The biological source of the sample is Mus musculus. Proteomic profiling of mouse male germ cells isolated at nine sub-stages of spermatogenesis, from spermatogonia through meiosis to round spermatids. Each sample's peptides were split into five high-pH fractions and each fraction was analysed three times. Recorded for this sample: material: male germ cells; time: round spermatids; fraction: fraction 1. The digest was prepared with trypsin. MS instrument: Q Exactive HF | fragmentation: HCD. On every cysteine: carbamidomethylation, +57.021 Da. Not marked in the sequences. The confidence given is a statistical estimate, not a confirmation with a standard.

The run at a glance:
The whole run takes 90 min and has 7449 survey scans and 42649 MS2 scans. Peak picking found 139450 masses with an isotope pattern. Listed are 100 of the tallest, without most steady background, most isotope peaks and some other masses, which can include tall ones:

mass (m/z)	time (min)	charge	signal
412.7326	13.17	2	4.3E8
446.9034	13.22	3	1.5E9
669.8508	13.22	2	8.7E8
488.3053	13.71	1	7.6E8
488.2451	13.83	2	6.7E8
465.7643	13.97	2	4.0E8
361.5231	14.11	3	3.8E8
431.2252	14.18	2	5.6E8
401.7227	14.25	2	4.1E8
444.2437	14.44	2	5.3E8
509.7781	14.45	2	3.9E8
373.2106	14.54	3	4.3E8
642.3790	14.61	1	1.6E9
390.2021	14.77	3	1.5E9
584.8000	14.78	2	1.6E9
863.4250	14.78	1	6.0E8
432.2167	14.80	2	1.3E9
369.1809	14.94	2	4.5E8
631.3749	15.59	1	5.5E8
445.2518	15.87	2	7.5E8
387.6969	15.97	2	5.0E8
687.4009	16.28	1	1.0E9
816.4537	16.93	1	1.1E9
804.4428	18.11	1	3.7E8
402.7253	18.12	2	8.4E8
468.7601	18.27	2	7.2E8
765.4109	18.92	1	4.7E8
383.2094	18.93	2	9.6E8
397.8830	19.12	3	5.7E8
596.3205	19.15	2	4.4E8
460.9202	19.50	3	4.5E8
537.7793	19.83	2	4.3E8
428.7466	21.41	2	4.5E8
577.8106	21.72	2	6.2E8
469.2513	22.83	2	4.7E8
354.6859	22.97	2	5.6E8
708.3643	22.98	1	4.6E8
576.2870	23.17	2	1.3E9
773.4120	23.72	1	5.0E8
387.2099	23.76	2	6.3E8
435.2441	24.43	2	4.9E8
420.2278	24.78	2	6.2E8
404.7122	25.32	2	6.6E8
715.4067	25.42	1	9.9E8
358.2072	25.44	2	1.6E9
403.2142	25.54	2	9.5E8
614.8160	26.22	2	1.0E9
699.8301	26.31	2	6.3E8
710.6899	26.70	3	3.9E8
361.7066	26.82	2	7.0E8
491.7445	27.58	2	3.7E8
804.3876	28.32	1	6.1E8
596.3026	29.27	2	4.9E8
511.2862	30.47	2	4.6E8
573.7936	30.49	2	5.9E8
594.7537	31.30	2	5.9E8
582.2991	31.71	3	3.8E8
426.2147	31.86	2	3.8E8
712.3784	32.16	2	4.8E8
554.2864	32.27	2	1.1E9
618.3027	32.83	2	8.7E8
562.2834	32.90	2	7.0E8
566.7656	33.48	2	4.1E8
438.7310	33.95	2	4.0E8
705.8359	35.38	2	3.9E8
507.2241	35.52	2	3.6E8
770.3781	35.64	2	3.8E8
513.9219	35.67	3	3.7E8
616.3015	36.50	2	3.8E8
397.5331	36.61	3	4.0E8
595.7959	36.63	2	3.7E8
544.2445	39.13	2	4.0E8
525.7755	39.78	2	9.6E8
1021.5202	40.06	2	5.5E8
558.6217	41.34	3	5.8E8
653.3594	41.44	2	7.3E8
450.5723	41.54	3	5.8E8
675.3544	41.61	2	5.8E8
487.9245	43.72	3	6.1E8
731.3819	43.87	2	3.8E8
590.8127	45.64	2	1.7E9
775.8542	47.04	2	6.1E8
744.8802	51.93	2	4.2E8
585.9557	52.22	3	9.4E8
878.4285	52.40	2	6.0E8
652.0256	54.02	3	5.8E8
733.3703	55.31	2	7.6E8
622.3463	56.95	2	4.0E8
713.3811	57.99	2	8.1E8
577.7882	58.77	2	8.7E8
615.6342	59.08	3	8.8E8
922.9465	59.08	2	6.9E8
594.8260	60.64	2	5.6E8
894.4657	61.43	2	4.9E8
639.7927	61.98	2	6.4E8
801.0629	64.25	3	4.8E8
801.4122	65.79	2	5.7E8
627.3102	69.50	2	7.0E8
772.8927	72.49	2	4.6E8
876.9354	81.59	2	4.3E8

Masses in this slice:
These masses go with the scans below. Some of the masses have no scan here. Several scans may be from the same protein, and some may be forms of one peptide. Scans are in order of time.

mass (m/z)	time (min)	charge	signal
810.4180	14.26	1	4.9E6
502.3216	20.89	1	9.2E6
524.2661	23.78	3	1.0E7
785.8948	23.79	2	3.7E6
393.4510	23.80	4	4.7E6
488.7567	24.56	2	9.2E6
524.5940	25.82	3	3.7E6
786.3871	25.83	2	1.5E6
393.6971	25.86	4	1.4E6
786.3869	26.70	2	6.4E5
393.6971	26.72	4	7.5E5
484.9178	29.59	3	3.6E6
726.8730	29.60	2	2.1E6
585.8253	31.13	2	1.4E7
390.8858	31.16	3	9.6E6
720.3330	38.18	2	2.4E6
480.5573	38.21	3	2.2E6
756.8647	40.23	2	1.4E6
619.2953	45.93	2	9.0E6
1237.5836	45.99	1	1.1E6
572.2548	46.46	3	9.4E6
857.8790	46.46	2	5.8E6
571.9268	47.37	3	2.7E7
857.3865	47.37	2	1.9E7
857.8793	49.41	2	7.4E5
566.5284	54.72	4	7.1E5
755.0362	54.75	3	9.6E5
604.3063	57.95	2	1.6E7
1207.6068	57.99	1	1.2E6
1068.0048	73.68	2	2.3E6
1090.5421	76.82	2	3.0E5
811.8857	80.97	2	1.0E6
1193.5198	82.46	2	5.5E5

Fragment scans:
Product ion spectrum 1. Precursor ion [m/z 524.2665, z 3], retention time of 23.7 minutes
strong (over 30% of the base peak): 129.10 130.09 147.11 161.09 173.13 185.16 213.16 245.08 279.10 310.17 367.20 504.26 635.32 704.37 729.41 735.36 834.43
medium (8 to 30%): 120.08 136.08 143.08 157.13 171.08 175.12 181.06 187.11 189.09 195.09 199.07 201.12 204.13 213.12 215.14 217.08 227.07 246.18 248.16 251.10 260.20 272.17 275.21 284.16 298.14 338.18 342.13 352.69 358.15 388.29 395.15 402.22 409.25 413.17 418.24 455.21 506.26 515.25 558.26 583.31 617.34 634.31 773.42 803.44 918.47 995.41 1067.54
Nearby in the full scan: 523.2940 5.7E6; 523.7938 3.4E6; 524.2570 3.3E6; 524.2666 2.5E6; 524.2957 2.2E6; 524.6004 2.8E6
Annotated peaks:
147.11  y1
275.21  y2
388.29  y3
729.41  y6
1067.54  y9
635.32  y11 2+
189.09  b2
129.10  y1-H2O
130.09  y1-NH3
171.08  b2-H2O
284.16  b3-H2O
161.09  a2
342.13  internal-PED
455.21  internal-PEDL
583.31  internal-PEDLK
Potential peptides: {"TSLAMNSHPEDLKK": "99%"}

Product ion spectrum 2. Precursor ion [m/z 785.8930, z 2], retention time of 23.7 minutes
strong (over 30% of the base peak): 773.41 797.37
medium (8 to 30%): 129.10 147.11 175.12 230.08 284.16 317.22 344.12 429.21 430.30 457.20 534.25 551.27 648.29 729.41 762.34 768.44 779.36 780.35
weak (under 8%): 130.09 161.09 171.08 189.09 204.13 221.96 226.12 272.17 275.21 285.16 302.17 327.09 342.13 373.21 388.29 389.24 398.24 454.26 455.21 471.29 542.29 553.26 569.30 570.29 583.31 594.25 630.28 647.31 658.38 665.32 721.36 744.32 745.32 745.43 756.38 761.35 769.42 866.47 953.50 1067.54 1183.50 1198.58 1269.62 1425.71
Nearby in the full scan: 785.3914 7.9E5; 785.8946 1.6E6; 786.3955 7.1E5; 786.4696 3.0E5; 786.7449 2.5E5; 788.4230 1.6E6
Same neutral mass as scan 1, in a different charge state and at about the same time. Shared peaks include that scan's b2, y1, y2, y3, y6 and y9.
Annotated peaks:
147.11  y1
275.21  y2
388.29  y3
729.41  y6
866.47  y7
953.50  y8
1067.54  y9
1198.58  y10
1269.62  y11
189.09  b2
302.17  b3
373.21  b4
1183.50  b11
129.10  y1-H2O
130.09  y1-NH3
171.08  b2-H2O
284.16  b3-H2O
161.09  a2
Potential peptides: {"TSLAMNSHPEDLKK": "99%"}

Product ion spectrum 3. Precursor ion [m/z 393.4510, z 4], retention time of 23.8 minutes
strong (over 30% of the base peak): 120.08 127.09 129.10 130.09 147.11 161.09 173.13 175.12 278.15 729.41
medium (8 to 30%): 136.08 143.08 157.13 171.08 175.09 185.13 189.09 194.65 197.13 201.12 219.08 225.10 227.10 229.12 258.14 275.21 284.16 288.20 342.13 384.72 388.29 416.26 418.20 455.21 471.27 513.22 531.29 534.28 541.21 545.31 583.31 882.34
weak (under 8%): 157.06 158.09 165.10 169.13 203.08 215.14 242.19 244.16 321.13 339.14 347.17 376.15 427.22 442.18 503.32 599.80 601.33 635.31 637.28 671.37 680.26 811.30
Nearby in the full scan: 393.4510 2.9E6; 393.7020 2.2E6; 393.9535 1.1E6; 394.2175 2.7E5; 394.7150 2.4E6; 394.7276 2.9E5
Same neutral mass as scan 1, at another charge and at about the same time. Recurring here: that scan's b2, y1, y2, y3, y6 and y11 2+.
Annotated peaks:
147.11  y1
275.21  y2
388.29  y3
194.65  y3 2+
503.32  y4
729.41  y6
534.28  y9 2+
599.80  y10 2+
635.31  y11 2+
189.09  b2
129.10  y1-H2O
130.09  y1-NH3
171.08  b2-H2O
284.16  b3-H2O
161.09  a2
321.13  internal-NSH-H2O
339.14  internal-NSH
342.13  internal-PED
455.21  internal-PEDL
583.31  internal-PEDLK
Potential peptides: {"TSLAMNSHPEDLKK": "99%"}

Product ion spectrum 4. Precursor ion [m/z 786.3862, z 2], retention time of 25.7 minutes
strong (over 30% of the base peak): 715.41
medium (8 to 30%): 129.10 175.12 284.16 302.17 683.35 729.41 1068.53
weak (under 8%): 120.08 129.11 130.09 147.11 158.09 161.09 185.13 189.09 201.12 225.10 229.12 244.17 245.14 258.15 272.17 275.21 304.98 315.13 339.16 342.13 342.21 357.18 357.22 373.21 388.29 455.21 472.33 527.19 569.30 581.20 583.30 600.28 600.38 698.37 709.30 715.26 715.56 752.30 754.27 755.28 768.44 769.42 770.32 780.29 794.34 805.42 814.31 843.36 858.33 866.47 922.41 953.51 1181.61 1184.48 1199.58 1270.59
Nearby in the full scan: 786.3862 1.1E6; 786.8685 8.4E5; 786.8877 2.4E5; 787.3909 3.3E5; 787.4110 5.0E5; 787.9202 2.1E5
Relative to scan 1, this peptide measures about 0.98 Da heavier. The peaks in common include scan 1's b2, y1, y2, y3 and y6. Shifted by that mass: that scan's y9 to 1068.53.
Annotated peaks:
147.11  y1
275.21  y2
388.29  y3
729.41  y6
866.47  y7
953.51  y8
1068.53  y9
1199.58  y10
600.28  y10 2+
1270.59  y11
189.09  b2
302.17  b3
373.21  b4
843.36  b8
1184.48  b11
129.10  y1-H2O
130.09  y1-NH3
683.35  y12-H2O 2+
284.16  b3-H2O
922.41  b9-H2O
161.09  a2
342.13  internal-PED
455.21  internal-PEDL
583.30  internal-PEDLK
Potential peptides: {"TSLAMN(deam)SHPEDLKK": "99%"}

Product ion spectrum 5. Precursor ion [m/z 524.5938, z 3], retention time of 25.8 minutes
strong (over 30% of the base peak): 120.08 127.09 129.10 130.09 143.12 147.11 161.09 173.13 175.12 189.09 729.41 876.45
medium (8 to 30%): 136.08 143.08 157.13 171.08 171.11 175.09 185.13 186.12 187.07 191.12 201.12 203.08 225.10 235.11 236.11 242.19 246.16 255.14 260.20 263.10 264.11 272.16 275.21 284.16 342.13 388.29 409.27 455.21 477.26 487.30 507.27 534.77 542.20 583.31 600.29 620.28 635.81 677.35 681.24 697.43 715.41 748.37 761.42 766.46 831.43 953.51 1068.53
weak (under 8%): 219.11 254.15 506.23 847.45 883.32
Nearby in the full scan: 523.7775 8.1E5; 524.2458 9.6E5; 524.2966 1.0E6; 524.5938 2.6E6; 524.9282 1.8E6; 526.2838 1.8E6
The same neutral mass as scan 4, at another charge and at about the same time. Shared peaks include scan 4's b2, y1, y2, y3, y6, y8, y9 and y10 2+.
Annotated peaks:
147.11  y1
275.21  y2
388.29  y3
729.41  y6
953.51  y8
477.26  y8 2+
1068.53  y9
534.77  y9 2+
600.29  y10 2+
635.81  y11 2+
189.09  b2
129.10  y1-H2O
130.09  y1-NH3
171.08  b2-H2O
284.16  b3-H2O
161.09  a2
254.15  internal-SLA-H2O
272.16  internal-SLA
342.13  internal-PED
455.21  internal-PEDL
583.31  internal-PEDLK
Potential peptides: {"TSLAMN(deam)SHPEDLKK": "99%"}

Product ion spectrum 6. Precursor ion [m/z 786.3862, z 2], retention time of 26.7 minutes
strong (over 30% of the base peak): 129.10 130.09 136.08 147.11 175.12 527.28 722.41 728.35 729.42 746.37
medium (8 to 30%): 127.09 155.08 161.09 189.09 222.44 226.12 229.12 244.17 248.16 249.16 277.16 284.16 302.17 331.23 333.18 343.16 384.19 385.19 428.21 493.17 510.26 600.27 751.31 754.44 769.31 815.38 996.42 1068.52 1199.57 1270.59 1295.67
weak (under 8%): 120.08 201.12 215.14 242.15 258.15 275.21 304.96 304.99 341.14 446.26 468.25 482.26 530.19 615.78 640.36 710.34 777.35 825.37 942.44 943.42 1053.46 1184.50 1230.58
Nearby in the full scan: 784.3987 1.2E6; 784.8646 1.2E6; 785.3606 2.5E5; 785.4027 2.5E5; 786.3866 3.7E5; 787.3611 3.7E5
Same precursor as scan 4. The peaks in common include scan 4's b3, b11, y1, y2, y6, y9, y10 and y11.
Annotated peaks:
147.11  y1
275.21  y2
729.42  y6
1068.52  y9
1199.57  y10
1270.59  y11
189.09  b2
302.17  b3
1184.50  b11
129.10  y1-H2O
130.09  y1-NH3
468.25  y8-H2O 2+
284.16  b3-H2O
161.09  a2
Potential peptides: {"TSLAMN(deam)SHPEDLKK": "95%"}

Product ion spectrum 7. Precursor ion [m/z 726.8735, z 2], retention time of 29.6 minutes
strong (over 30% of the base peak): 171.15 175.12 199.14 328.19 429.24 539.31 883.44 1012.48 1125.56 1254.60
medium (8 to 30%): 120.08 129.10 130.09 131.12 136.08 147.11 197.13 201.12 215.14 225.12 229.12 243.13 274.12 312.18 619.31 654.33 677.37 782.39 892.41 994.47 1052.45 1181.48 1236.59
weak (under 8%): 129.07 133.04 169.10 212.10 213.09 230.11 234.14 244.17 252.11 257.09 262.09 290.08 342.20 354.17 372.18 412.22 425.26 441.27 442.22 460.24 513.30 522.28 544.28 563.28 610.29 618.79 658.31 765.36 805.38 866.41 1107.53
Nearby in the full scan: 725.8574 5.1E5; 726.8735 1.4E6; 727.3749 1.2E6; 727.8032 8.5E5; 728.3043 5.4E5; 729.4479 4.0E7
Annotated peaks:
175.12  y1
312.18  y2
425.26  y3
539.31  y4
654.33  y5
782.39  y6
883.44  y7
442.22  y7 2+
1012.48  y8
1125.56  y9
563.28  y9 2+
1254.60  y10
199.14  b2
328.19  b3
441.27  b4
522.28  y4-NH3
765.36  y6-NH3
866.41  y7-NH3
994.47  y8-H2O
1236.59  y10-H2O
618.79  y10-H2O 2+
171.15  a2
201.12  internal-VE-CO
212.10  internal-TQ-H2O
215.14  internal-EL-CO
225.12  internal-EL-H2O
229.12  internal-VE
230.11  internal-TQ
243.13  internal-EL
342.20  internal-VEL
354.17  internal-ELE-H2O
372.18  internal-ELE
Potential peptides: {"VVELETQDNIHR": "99%"}

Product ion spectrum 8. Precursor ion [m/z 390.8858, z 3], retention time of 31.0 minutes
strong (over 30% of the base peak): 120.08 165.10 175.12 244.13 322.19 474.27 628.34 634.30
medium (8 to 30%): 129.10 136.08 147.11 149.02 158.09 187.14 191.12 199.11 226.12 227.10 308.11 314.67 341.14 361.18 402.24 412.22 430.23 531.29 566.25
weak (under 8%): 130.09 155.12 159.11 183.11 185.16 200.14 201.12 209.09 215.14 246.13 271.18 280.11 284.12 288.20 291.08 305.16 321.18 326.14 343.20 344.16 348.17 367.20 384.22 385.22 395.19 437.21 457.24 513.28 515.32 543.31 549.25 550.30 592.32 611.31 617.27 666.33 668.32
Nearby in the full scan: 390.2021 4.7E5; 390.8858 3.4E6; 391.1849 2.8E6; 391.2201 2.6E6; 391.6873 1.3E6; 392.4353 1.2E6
Annotated peaks:
175.12  y1
288.20  y2
402.24  y3
531.29  y4
628.34  y5
314.67  y5 2+
244.13  b2
430.23  b4
543.31  b5
158.09  y1-NH3
271.18  y2-NH3
513.28  y4-H2O
611.31  y5-NH3
226.12  b2-H2O
227.10  b2-NH3
412.22  b4-H2O
515.32  a5
341.14  internal-PEN
Potential peptides: {"KDSVIPENIR": "99%"}

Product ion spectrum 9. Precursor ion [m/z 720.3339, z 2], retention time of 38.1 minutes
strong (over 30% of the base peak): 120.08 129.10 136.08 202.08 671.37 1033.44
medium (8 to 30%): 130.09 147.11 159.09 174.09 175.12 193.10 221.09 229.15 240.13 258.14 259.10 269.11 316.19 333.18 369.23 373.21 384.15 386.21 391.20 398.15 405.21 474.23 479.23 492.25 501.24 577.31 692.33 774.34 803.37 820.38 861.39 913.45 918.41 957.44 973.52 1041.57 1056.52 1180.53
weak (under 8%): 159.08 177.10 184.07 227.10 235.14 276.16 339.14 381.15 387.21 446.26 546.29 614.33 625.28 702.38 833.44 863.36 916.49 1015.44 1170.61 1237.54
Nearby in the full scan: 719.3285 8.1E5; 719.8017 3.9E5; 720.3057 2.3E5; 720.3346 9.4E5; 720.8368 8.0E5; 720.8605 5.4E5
Annotated peaks:
147.11  y1
276.16  y2
333.18  y3
446.26  y4
577.31  y5
692.33  y6
820.38  y7
957.44  y8
479.23  y8 2+
1056.52  y9
221.09  b2
384.15  b3
863.36  b7
129.10  y1-H2O
130.09  y1-NH3
258.14  y2-H2O
803.37  y7-NH3
193.10  a2
381.15  internal-HQD
136.08  Imm-Y
Potential peptides: {"GYYVHQDMLGEK": "99%"}

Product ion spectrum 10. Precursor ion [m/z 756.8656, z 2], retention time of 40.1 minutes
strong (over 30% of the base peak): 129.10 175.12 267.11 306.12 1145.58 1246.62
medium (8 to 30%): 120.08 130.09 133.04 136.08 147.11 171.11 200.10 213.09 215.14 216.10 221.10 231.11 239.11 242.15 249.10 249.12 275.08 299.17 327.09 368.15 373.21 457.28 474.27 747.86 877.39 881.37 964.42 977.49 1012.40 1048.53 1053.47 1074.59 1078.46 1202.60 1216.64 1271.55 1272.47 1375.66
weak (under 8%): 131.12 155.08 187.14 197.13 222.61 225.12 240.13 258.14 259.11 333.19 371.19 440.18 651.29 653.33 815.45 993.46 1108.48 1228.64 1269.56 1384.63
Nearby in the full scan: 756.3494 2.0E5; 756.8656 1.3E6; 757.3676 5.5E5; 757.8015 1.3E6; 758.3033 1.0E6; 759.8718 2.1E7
Annotated peaks:
175.12  y1
474.27  y4
977.49  y9
1048.53  y10
1145.58  y11
1246.62  y12
1375.66  y13
267.11  b2
368.15  b3
249.10  b2-H2O
239.11  a2
747.86  prec-H2O 2+
Potential peptides: {"HETPASSVTEALDR": "99%"}

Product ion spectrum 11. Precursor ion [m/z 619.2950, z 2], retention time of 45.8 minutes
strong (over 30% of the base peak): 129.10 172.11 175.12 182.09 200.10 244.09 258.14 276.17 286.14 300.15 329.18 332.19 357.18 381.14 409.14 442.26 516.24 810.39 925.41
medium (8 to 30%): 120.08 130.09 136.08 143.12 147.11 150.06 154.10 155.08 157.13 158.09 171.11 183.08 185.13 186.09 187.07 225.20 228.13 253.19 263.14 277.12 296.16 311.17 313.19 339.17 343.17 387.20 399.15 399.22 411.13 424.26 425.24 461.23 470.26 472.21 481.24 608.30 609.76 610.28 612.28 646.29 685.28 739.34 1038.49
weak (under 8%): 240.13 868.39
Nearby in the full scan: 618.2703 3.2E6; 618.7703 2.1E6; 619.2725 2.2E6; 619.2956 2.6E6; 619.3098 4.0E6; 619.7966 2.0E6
Annotated peaks:
147.11  y1
332.19  y3
461.23  y4
608.30  y5
739.34  y6
868.39  y7
925.41  y8
1038.49  y9
200.10  b2
313.19  b3
129.10  y1-H2O
130.09  y1-NH3
258.14  y2-NH3
182.09  b2-H2O
183.08  b2-NH3
296.16  b3-NH3
481.24  b5-H2O
612.28  b6-H2O
172.11  a2
300.15  internal-IGE
120.08  Imm-F
Potential peptides: {"QAIGEMFEGQK": "99%"}

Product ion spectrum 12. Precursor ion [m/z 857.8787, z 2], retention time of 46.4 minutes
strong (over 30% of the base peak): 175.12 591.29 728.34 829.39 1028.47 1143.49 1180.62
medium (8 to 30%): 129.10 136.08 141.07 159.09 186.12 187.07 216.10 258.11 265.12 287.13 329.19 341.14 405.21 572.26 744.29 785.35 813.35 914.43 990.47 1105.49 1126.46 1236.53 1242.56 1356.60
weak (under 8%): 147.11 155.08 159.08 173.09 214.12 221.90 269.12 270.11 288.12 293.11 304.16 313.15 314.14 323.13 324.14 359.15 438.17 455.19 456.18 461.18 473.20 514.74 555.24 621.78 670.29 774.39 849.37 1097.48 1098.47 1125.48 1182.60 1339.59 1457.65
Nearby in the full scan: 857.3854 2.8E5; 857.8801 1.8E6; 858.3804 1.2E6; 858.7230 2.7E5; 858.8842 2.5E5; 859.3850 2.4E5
Annotated peaks:
175.12  y1
304.16  y2
405.21  y3
591.29  y4
728.34  y5
914.43  y6
1028.47  y7
514.74  y7 2+
1143.49  y8
1242.56  y9
621.78  y9 2+
1356.60  y10
1457.65  y11
187.07  b2
258.11  b3
359.15  b4
473.20  b5
287.13  y2-NH3
1125.48  y8-H2O
1126.46  y8-NH3
670.29  y10-NH3 2+
341.14  b4-H2O
455.19  b5-H2O
456.18  b5-NH3
555.24  b6-NH3
159.08  a2
849.37  prec-NH3 2+
155.08  internal-AT-H2O
173.09  internal-AT
186.12  internal-NV-CO
214.12  internal-NV
216.10  internal-TN
270.11  internal-DAT-H2O
288.12  internal-DAT
324.14  internal-WH
159.09  Imm-W
Potential peptides: {"ADATNVN(deam)NWHWTER": "98%"}

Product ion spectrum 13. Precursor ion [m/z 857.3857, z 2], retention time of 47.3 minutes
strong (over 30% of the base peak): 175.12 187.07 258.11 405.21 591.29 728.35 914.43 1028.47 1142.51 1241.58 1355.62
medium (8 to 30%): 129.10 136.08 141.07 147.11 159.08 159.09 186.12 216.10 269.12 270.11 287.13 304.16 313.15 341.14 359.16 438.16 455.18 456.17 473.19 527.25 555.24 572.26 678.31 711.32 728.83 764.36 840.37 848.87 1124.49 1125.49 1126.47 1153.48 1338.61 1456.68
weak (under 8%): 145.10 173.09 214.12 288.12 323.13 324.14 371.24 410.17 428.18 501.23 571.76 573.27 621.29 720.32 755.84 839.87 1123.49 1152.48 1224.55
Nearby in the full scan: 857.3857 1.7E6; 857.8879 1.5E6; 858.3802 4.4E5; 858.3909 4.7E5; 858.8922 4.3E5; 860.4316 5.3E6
Relative to scan 12, the neutral mass is about 0.99 Da lighter. Recurring here: scan 12's b5, y1, y2, y3, y4, y5, y6 and y7. Moved by the same mass, divided by the ion's charge: that scan's y8 to 1142.51, y9 to 1241.58, y9 2+ to 621.29, y10 to 1355.62.
Annotated peaks:
175.12  y1
304.16  y2
405.21  y3
591.29  y4
728.35  y5
914.43  y6
1028.47  y7
1142.51  y8
571.76  y8 2+
1241.58  y9
621.29  y9 2+
1355.62  y10
678.31  y10 2+
728.83  y11 2+
764.36  y12 2+
187.07  b2
258.11  b3
359.16  b4
473.19  b5
572.26  b6
1123.49  b10
287.13  y2-NH3
573.27  y4-H2O
711.32  y5-NH3
1124.49  y8-H2O
1125.49  y8-NH3
1224.55  y9-NH3
1338.61  y10-NH3
720.32  y11-NH3 2+
755.84  y12-NH3 2+
341.14  b4-H2O
455.18  b5-H2O
456.17  b5-NH3
555.24  b6-NH3
159.08  a2
848.87  prec-NH3 2+
145.10  internal-AT-CO
173.09  internal-AT
186.12  internal-NV-CO
214.12  internal-NV
216.10  internal-TN
270.11  internal-DAT-H2O
288.12  internal-DAT
324.14  internal-WH
159.09  Imm-W
Potential peptides: {"ADATNVNNWHWTER": "99%"}

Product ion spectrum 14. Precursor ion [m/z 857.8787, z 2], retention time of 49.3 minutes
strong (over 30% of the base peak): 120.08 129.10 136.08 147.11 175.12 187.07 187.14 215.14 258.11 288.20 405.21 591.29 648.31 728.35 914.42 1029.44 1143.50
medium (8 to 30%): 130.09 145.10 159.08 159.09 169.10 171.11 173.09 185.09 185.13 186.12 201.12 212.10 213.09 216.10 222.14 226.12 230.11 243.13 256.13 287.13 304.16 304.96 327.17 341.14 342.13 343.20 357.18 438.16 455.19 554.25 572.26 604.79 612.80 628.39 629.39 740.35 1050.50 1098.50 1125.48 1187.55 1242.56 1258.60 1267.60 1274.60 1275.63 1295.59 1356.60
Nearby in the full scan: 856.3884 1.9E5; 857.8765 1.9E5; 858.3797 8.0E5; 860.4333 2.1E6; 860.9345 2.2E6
Same precursor as scan 12, but 3 min later. A modification may sit on another residue here, which would move the fragments between the two sites. Recurring here: that scan's y2, y3, y4, y5, y6, y8, y9 and y10.
Annotated peaks:
175.12  y1
304.16  y2
405.21  y3
591.29  y4
728.35  y5
914.42  y6
1029.44  y7
1143.50  y8
1242.56  y9
1356.60  y10
187.07  b2
258.11  b3
572.26  b6
287.13  y2-NH3
1125.48  y8-H2O
341.14  b4-H2O
455.19  b5-H2O
554.25  b6-H2O
159.08  a2
230.11  a3
145.10  internal-AT-CO
173.09  internal-AT
216.10  internal-TN
159.09  Imm-W
Potential peptides: {"ADATNVNN(deam)WHWTER": "98%"}

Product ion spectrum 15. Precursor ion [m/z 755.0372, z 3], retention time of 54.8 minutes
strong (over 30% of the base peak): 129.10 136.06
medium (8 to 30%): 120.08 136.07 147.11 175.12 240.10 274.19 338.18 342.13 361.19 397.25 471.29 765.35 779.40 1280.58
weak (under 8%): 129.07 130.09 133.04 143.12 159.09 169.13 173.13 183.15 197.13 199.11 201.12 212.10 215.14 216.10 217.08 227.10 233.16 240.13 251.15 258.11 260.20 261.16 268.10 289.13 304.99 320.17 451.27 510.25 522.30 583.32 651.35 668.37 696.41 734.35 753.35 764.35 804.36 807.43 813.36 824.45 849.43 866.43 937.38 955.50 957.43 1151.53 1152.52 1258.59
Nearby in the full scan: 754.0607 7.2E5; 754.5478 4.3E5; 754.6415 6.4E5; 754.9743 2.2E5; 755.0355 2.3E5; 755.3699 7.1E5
Annotated peaks:
147.11  y1
260.20  y2
397.25  y3
583.32  y5
696.41  y6
824.45  y7
955.50  y8
1258.59  y11
201.12  b2
338.18  b3
451.27  b4
522.30  b5
651.35  b6
779.40  b7
129.10  y1-H2O
130.09  y1-NH3
807.43  y7-NH3
734.35  y13-NH3 2+
320.17  b3-H2O
173.13  a2
342.13  internal-PED
Potential peptides: {"SIHLAEQPEDSTMQLADHIK": "99%"}

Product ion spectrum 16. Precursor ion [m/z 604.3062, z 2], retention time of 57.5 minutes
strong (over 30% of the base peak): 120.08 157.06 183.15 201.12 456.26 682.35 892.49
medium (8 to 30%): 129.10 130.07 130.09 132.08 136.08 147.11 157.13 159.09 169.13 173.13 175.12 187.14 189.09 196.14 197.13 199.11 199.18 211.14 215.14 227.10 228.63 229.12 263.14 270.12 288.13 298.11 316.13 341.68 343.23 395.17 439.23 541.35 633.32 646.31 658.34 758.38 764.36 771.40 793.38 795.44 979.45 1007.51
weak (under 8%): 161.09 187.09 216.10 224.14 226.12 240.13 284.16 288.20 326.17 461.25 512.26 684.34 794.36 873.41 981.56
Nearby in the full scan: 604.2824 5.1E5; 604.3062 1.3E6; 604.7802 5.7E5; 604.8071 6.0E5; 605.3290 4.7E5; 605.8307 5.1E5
Annotated peaks:
175.12  y1
456.26  y4
682.35  y6
341.68  y6 2+
795.44  y7
892.49  y8
316.13  b2
439.23  y4-NH3
395.17  b3-H2O
288.13  a2
159.09  Imm-W
Potential peptides: {"EWPLPEPPSR": "99%"}

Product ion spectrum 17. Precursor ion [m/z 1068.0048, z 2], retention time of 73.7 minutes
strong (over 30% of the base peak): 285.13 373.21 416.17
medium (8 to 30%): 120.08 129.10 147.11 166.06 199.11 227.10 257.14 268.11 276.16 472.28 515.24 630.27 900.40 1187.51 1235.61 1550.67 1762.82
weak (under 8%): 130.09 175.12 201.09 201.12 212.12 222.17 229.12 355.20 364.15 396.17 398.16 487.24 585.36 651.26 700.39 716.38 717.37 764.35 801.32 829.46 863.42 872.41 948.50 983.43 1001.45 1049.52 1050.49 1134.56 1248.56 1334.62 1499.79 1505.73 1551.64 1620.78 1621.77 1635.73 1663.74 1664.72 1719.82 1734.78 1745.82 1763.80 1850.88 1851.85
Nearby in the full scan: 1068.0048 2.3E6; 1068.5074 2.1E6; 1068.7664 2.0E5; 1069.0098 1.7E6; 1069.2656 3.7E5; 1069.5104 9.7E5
Annotated peaks:
147.11  y1
276.16  y2
373.21  y3
472.28  y4
585.36  y5
700.39  y6
948.50  y8
1134.56  y10
1235.61  y11
1505.73  y14
1620.78  y15
1719.82  y16
1850.88  y17
285.13  b2
416.17  b3
515.24  b4
630.27  b5
801.32  b7
900.40  b8
1001.45  b9
1187.51  b11
1550.67  b14
1663.74  b15
1762.82  b16
129.10  y1-H2O
130.09  y1-NH3
355.20  y3-H2O
398.16  b3-H2O
983.43  b9-H2O
1745.82  b16-NH3
257.14  a2
487.24  a4
872.41  a8
199.11  internal-PE-CO
201.12  internal-VT
227.10  internal-PE
229.12  internal-DL
364.15  internal-FTD
120.08  Imm-F
Potential peptides: {"FHMVDGNVTGEFTDLVPEK": "99%"}

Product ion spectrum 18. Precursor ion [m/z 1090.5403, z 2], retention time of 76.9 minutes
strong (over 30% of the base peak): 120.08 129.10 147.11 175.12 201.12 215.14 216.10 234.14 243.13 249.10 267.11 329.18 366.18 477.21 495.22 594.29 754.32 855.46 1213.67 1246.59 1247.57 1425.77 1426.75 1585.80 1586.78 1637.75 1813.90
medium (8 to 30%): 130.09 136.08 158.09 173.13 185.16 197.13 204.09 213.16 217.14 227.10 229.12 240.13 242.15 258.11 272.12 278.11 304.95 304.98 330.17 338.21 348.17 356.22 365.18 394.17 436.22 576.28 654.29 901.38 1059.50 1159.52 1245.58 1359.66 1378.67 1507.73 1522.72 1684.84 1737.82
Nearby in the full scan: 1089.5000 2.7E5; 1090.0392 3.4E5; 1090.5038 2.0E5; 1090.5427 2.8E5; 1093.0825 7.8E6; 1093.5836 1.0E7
Annotated peaks:
175.12  y1
1425.77  y13
1585.80  y14
1813.90  y16
267.11  b2
366.18  b3
495.22  b4
594.29  b5
754.32  b6
158.09  y1-NH3
249.10  b2-H2O
348.17  b3-H2O
477.21  b4-H2O
576.28  b5-H2O
173.13  internal-LS-CO
185.16  internal-VI-CO
201.12  internal-LS
213.16  internal-VI
215.14  internal-EL-CO
216.10  internal-SQ
229.12  internal-VE
242.15  internal-IQ
243.13  internal-EL
258.11  internal-QE
329.18  internal-LSQ
330.17  internal-ELS
Potential peptides: {"EHVEVCPDAGVIIQELSQR isolated at M+1": "90%"}

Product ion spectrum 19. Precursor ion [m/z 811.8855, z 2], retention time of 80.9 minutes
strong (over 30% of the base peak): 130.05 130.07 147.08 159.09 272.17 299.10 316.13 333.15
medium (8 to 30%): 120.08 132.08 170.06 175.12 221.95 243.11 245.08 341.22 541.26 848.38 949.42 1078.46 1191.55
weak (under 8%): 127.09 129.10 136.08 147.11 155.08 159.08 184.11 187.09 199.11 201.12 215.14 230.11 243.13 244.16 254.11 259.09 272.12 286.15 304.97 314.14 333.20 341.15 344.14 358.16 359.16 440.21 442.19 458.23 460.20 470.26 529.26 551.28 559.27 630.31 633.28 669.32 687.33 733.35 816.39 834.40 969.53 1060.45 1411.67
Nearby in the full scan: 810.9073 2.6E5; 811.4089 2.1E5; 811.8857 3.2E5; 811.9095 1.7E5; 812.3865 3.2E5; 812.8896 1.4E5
Annotated peaks:
147.08  y1
333.15  y2
199.11  b2
460.20  b5
559.27  b6
630.31  b7
687.33  b8
834.40  b9
949.42  b10
1078.46  b11
1191.55  b12
130.05  y1-NH3
316.13  y2-NH3
442.19  b5-H2O
541.26  b6-H2O
669.32  b8-H2O
816.39  b9-H2O
1060.45  b11-H2O
215.14  internal-EL-CO
243.13  internal-EL
245.08  internal-DE
254.11  internal-PSS-H2O
272.12  internal-PSS
286.15  internal-VW
358.16  internal-DEL
359.16  internal-PSSS
458.23  internal-PSSSV
529.26  internal-PSSSVA
120.08  Imm-F
159.09  Imm-W
Potential peptides: {"TPSSSVAGFDELVWQ": "99%"}

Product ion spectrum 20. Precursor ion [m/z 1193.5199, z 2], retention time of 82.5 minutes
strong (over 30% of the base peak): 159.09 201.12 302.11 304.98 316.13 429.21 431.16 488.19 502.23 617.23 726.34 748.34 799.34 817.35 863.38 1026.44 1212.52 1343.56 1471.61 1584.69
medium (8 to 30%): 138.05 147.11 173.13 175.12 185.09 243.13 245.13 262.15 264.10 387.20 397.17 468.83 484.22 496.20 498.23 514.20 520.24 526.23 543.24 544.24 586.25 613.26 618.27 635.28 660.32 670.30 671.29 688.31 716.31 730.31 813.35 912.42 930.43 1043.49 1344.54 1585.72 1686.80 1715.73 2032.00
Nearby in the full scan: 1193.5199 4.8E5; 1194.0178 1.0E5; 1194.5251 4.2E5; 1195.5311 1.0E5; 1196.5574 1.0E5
Annotated peaks:
175.12  y1
262.15  y2
520.24  y4
748.34  y6
863.38  y7
1026.44  y8
1212.52  y9
1343.56  y10
1471.61  y11
1584.69  y12
1715.73  y13
185.09  b2
543.24  b5
671.29  b6
1043.49  b9
502.23  y4-H2O
397.17  b4-H2O
159.09  Imm-W
Potential peptides: {"SPETQQMLQMWYDLDEESR": "99%"}

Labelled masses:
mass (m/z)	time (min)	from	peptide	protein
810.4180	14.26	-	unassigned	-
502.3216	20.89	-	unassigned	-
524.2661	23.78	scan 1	TSLAMNSHPEDLKK	Cimip4
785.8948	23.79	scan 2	TSLAMNSHPEDLKK	Cimip4
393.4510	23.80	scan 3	TSLAMNSHPEDLKK	Cimip4
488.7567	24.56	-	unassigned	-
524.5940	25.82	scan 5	TSLAMN(deam)SHPEDLKK	Cimip4
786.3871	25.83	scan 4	TSLAMN(deam)SHPEDLKK	Cimip4
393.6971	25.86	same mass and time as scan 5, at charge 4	TSLAMN(deam)SHPEDLKK	Cimip4
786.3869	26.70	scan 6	TSLAMN(deam)SHPEDLKK	Cimip4
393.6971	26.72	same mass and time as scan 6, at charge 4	TSLAMN(deam)SHPEDLKK	Cimip4
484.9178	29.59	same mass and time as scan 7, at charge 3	VVELETQDNIHR	Evi5l
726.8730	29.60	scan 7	VVELETQDNIHR	Evi5l
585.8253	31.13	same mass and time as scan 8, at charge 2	KDSVIPENIR	Cimip4
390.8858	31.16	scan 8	KDSVIPENIR	Cimip4
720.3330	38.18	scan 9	GYYVHQDMLGEK	Ndufaf7
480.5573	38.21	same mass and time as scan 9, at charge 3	GYYVHQDMLGEK	Ndufaf7
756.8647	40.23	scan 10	HETPASSVTEALDR	Akap10
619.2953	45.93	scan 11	QAIGEMFEGQK	Cimip4
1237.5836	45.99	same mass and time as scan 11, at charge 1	QAIGEMFEGQK	Cimip4
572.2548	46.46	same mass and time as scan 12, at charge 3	ADATNVN(deam)NWHWTER	Ahsa1
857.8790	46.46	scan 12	ADATNVN(deam)NWHWTER	Ahsa1
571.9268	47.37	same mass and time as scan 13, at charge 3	ADATNVNNWHWTER	Ahsa1
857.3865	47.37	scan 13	ADATNVNNWHWTER	Ahsa1
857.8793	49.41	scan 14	ADATNVNN(deam)WHWTER	Ahsa1
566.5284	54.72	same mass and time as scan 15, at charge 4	SIHLAEQPEDSTMQLADHIK	Dctn1
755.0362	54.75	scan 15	SIHLAEQPEDSTMQLADHIK	Dctn1
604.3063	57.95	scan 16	EWPLPEPPSR	Lmf1
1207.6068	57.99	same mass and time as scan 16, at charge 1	EWPLPEPPSR	Lmf1
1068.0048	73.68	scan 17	FHMVDGNVTGEFTDLVPEK	Ahsa1
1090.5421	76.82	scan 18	EHVEVCPDAGVIIQELSQR isolated at M+1	Ndufaf7
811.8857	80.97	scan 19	TPSSSVAGFDELVWQ	Ndufaf7
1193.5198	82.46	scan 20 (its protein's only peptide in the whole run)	SPETQQMLQMWYDLDEESR	Polr1a (rests on one peptide)

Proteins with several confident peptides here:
- Scans 1, 2, 3, 4, 5, 6, 8 and 11: 3 peptides of Ciliary microtubule inner protein 4 (Cimip4, Q9D9J2). These scans cover residues 74-87, 126-135 and 154-164 of its 266 residues.
- Scans 9, 18 and 19: 3 peptides of Protein arginine methyltransferase NDUFAF7, mitochondrial (Ndufaf7, Q9CWG8). These scans cover residues 68-79, 265-283 and 422-436 of its 436 residues.
- Scans 12, 13, 14 and 17: 2 peptides of Activator of 90 kDa heat shock protein ATPase homolog 1 (Ahsa1, Q8BK64). These scans cover residues 17-30 and 250-268 of its 338 residues.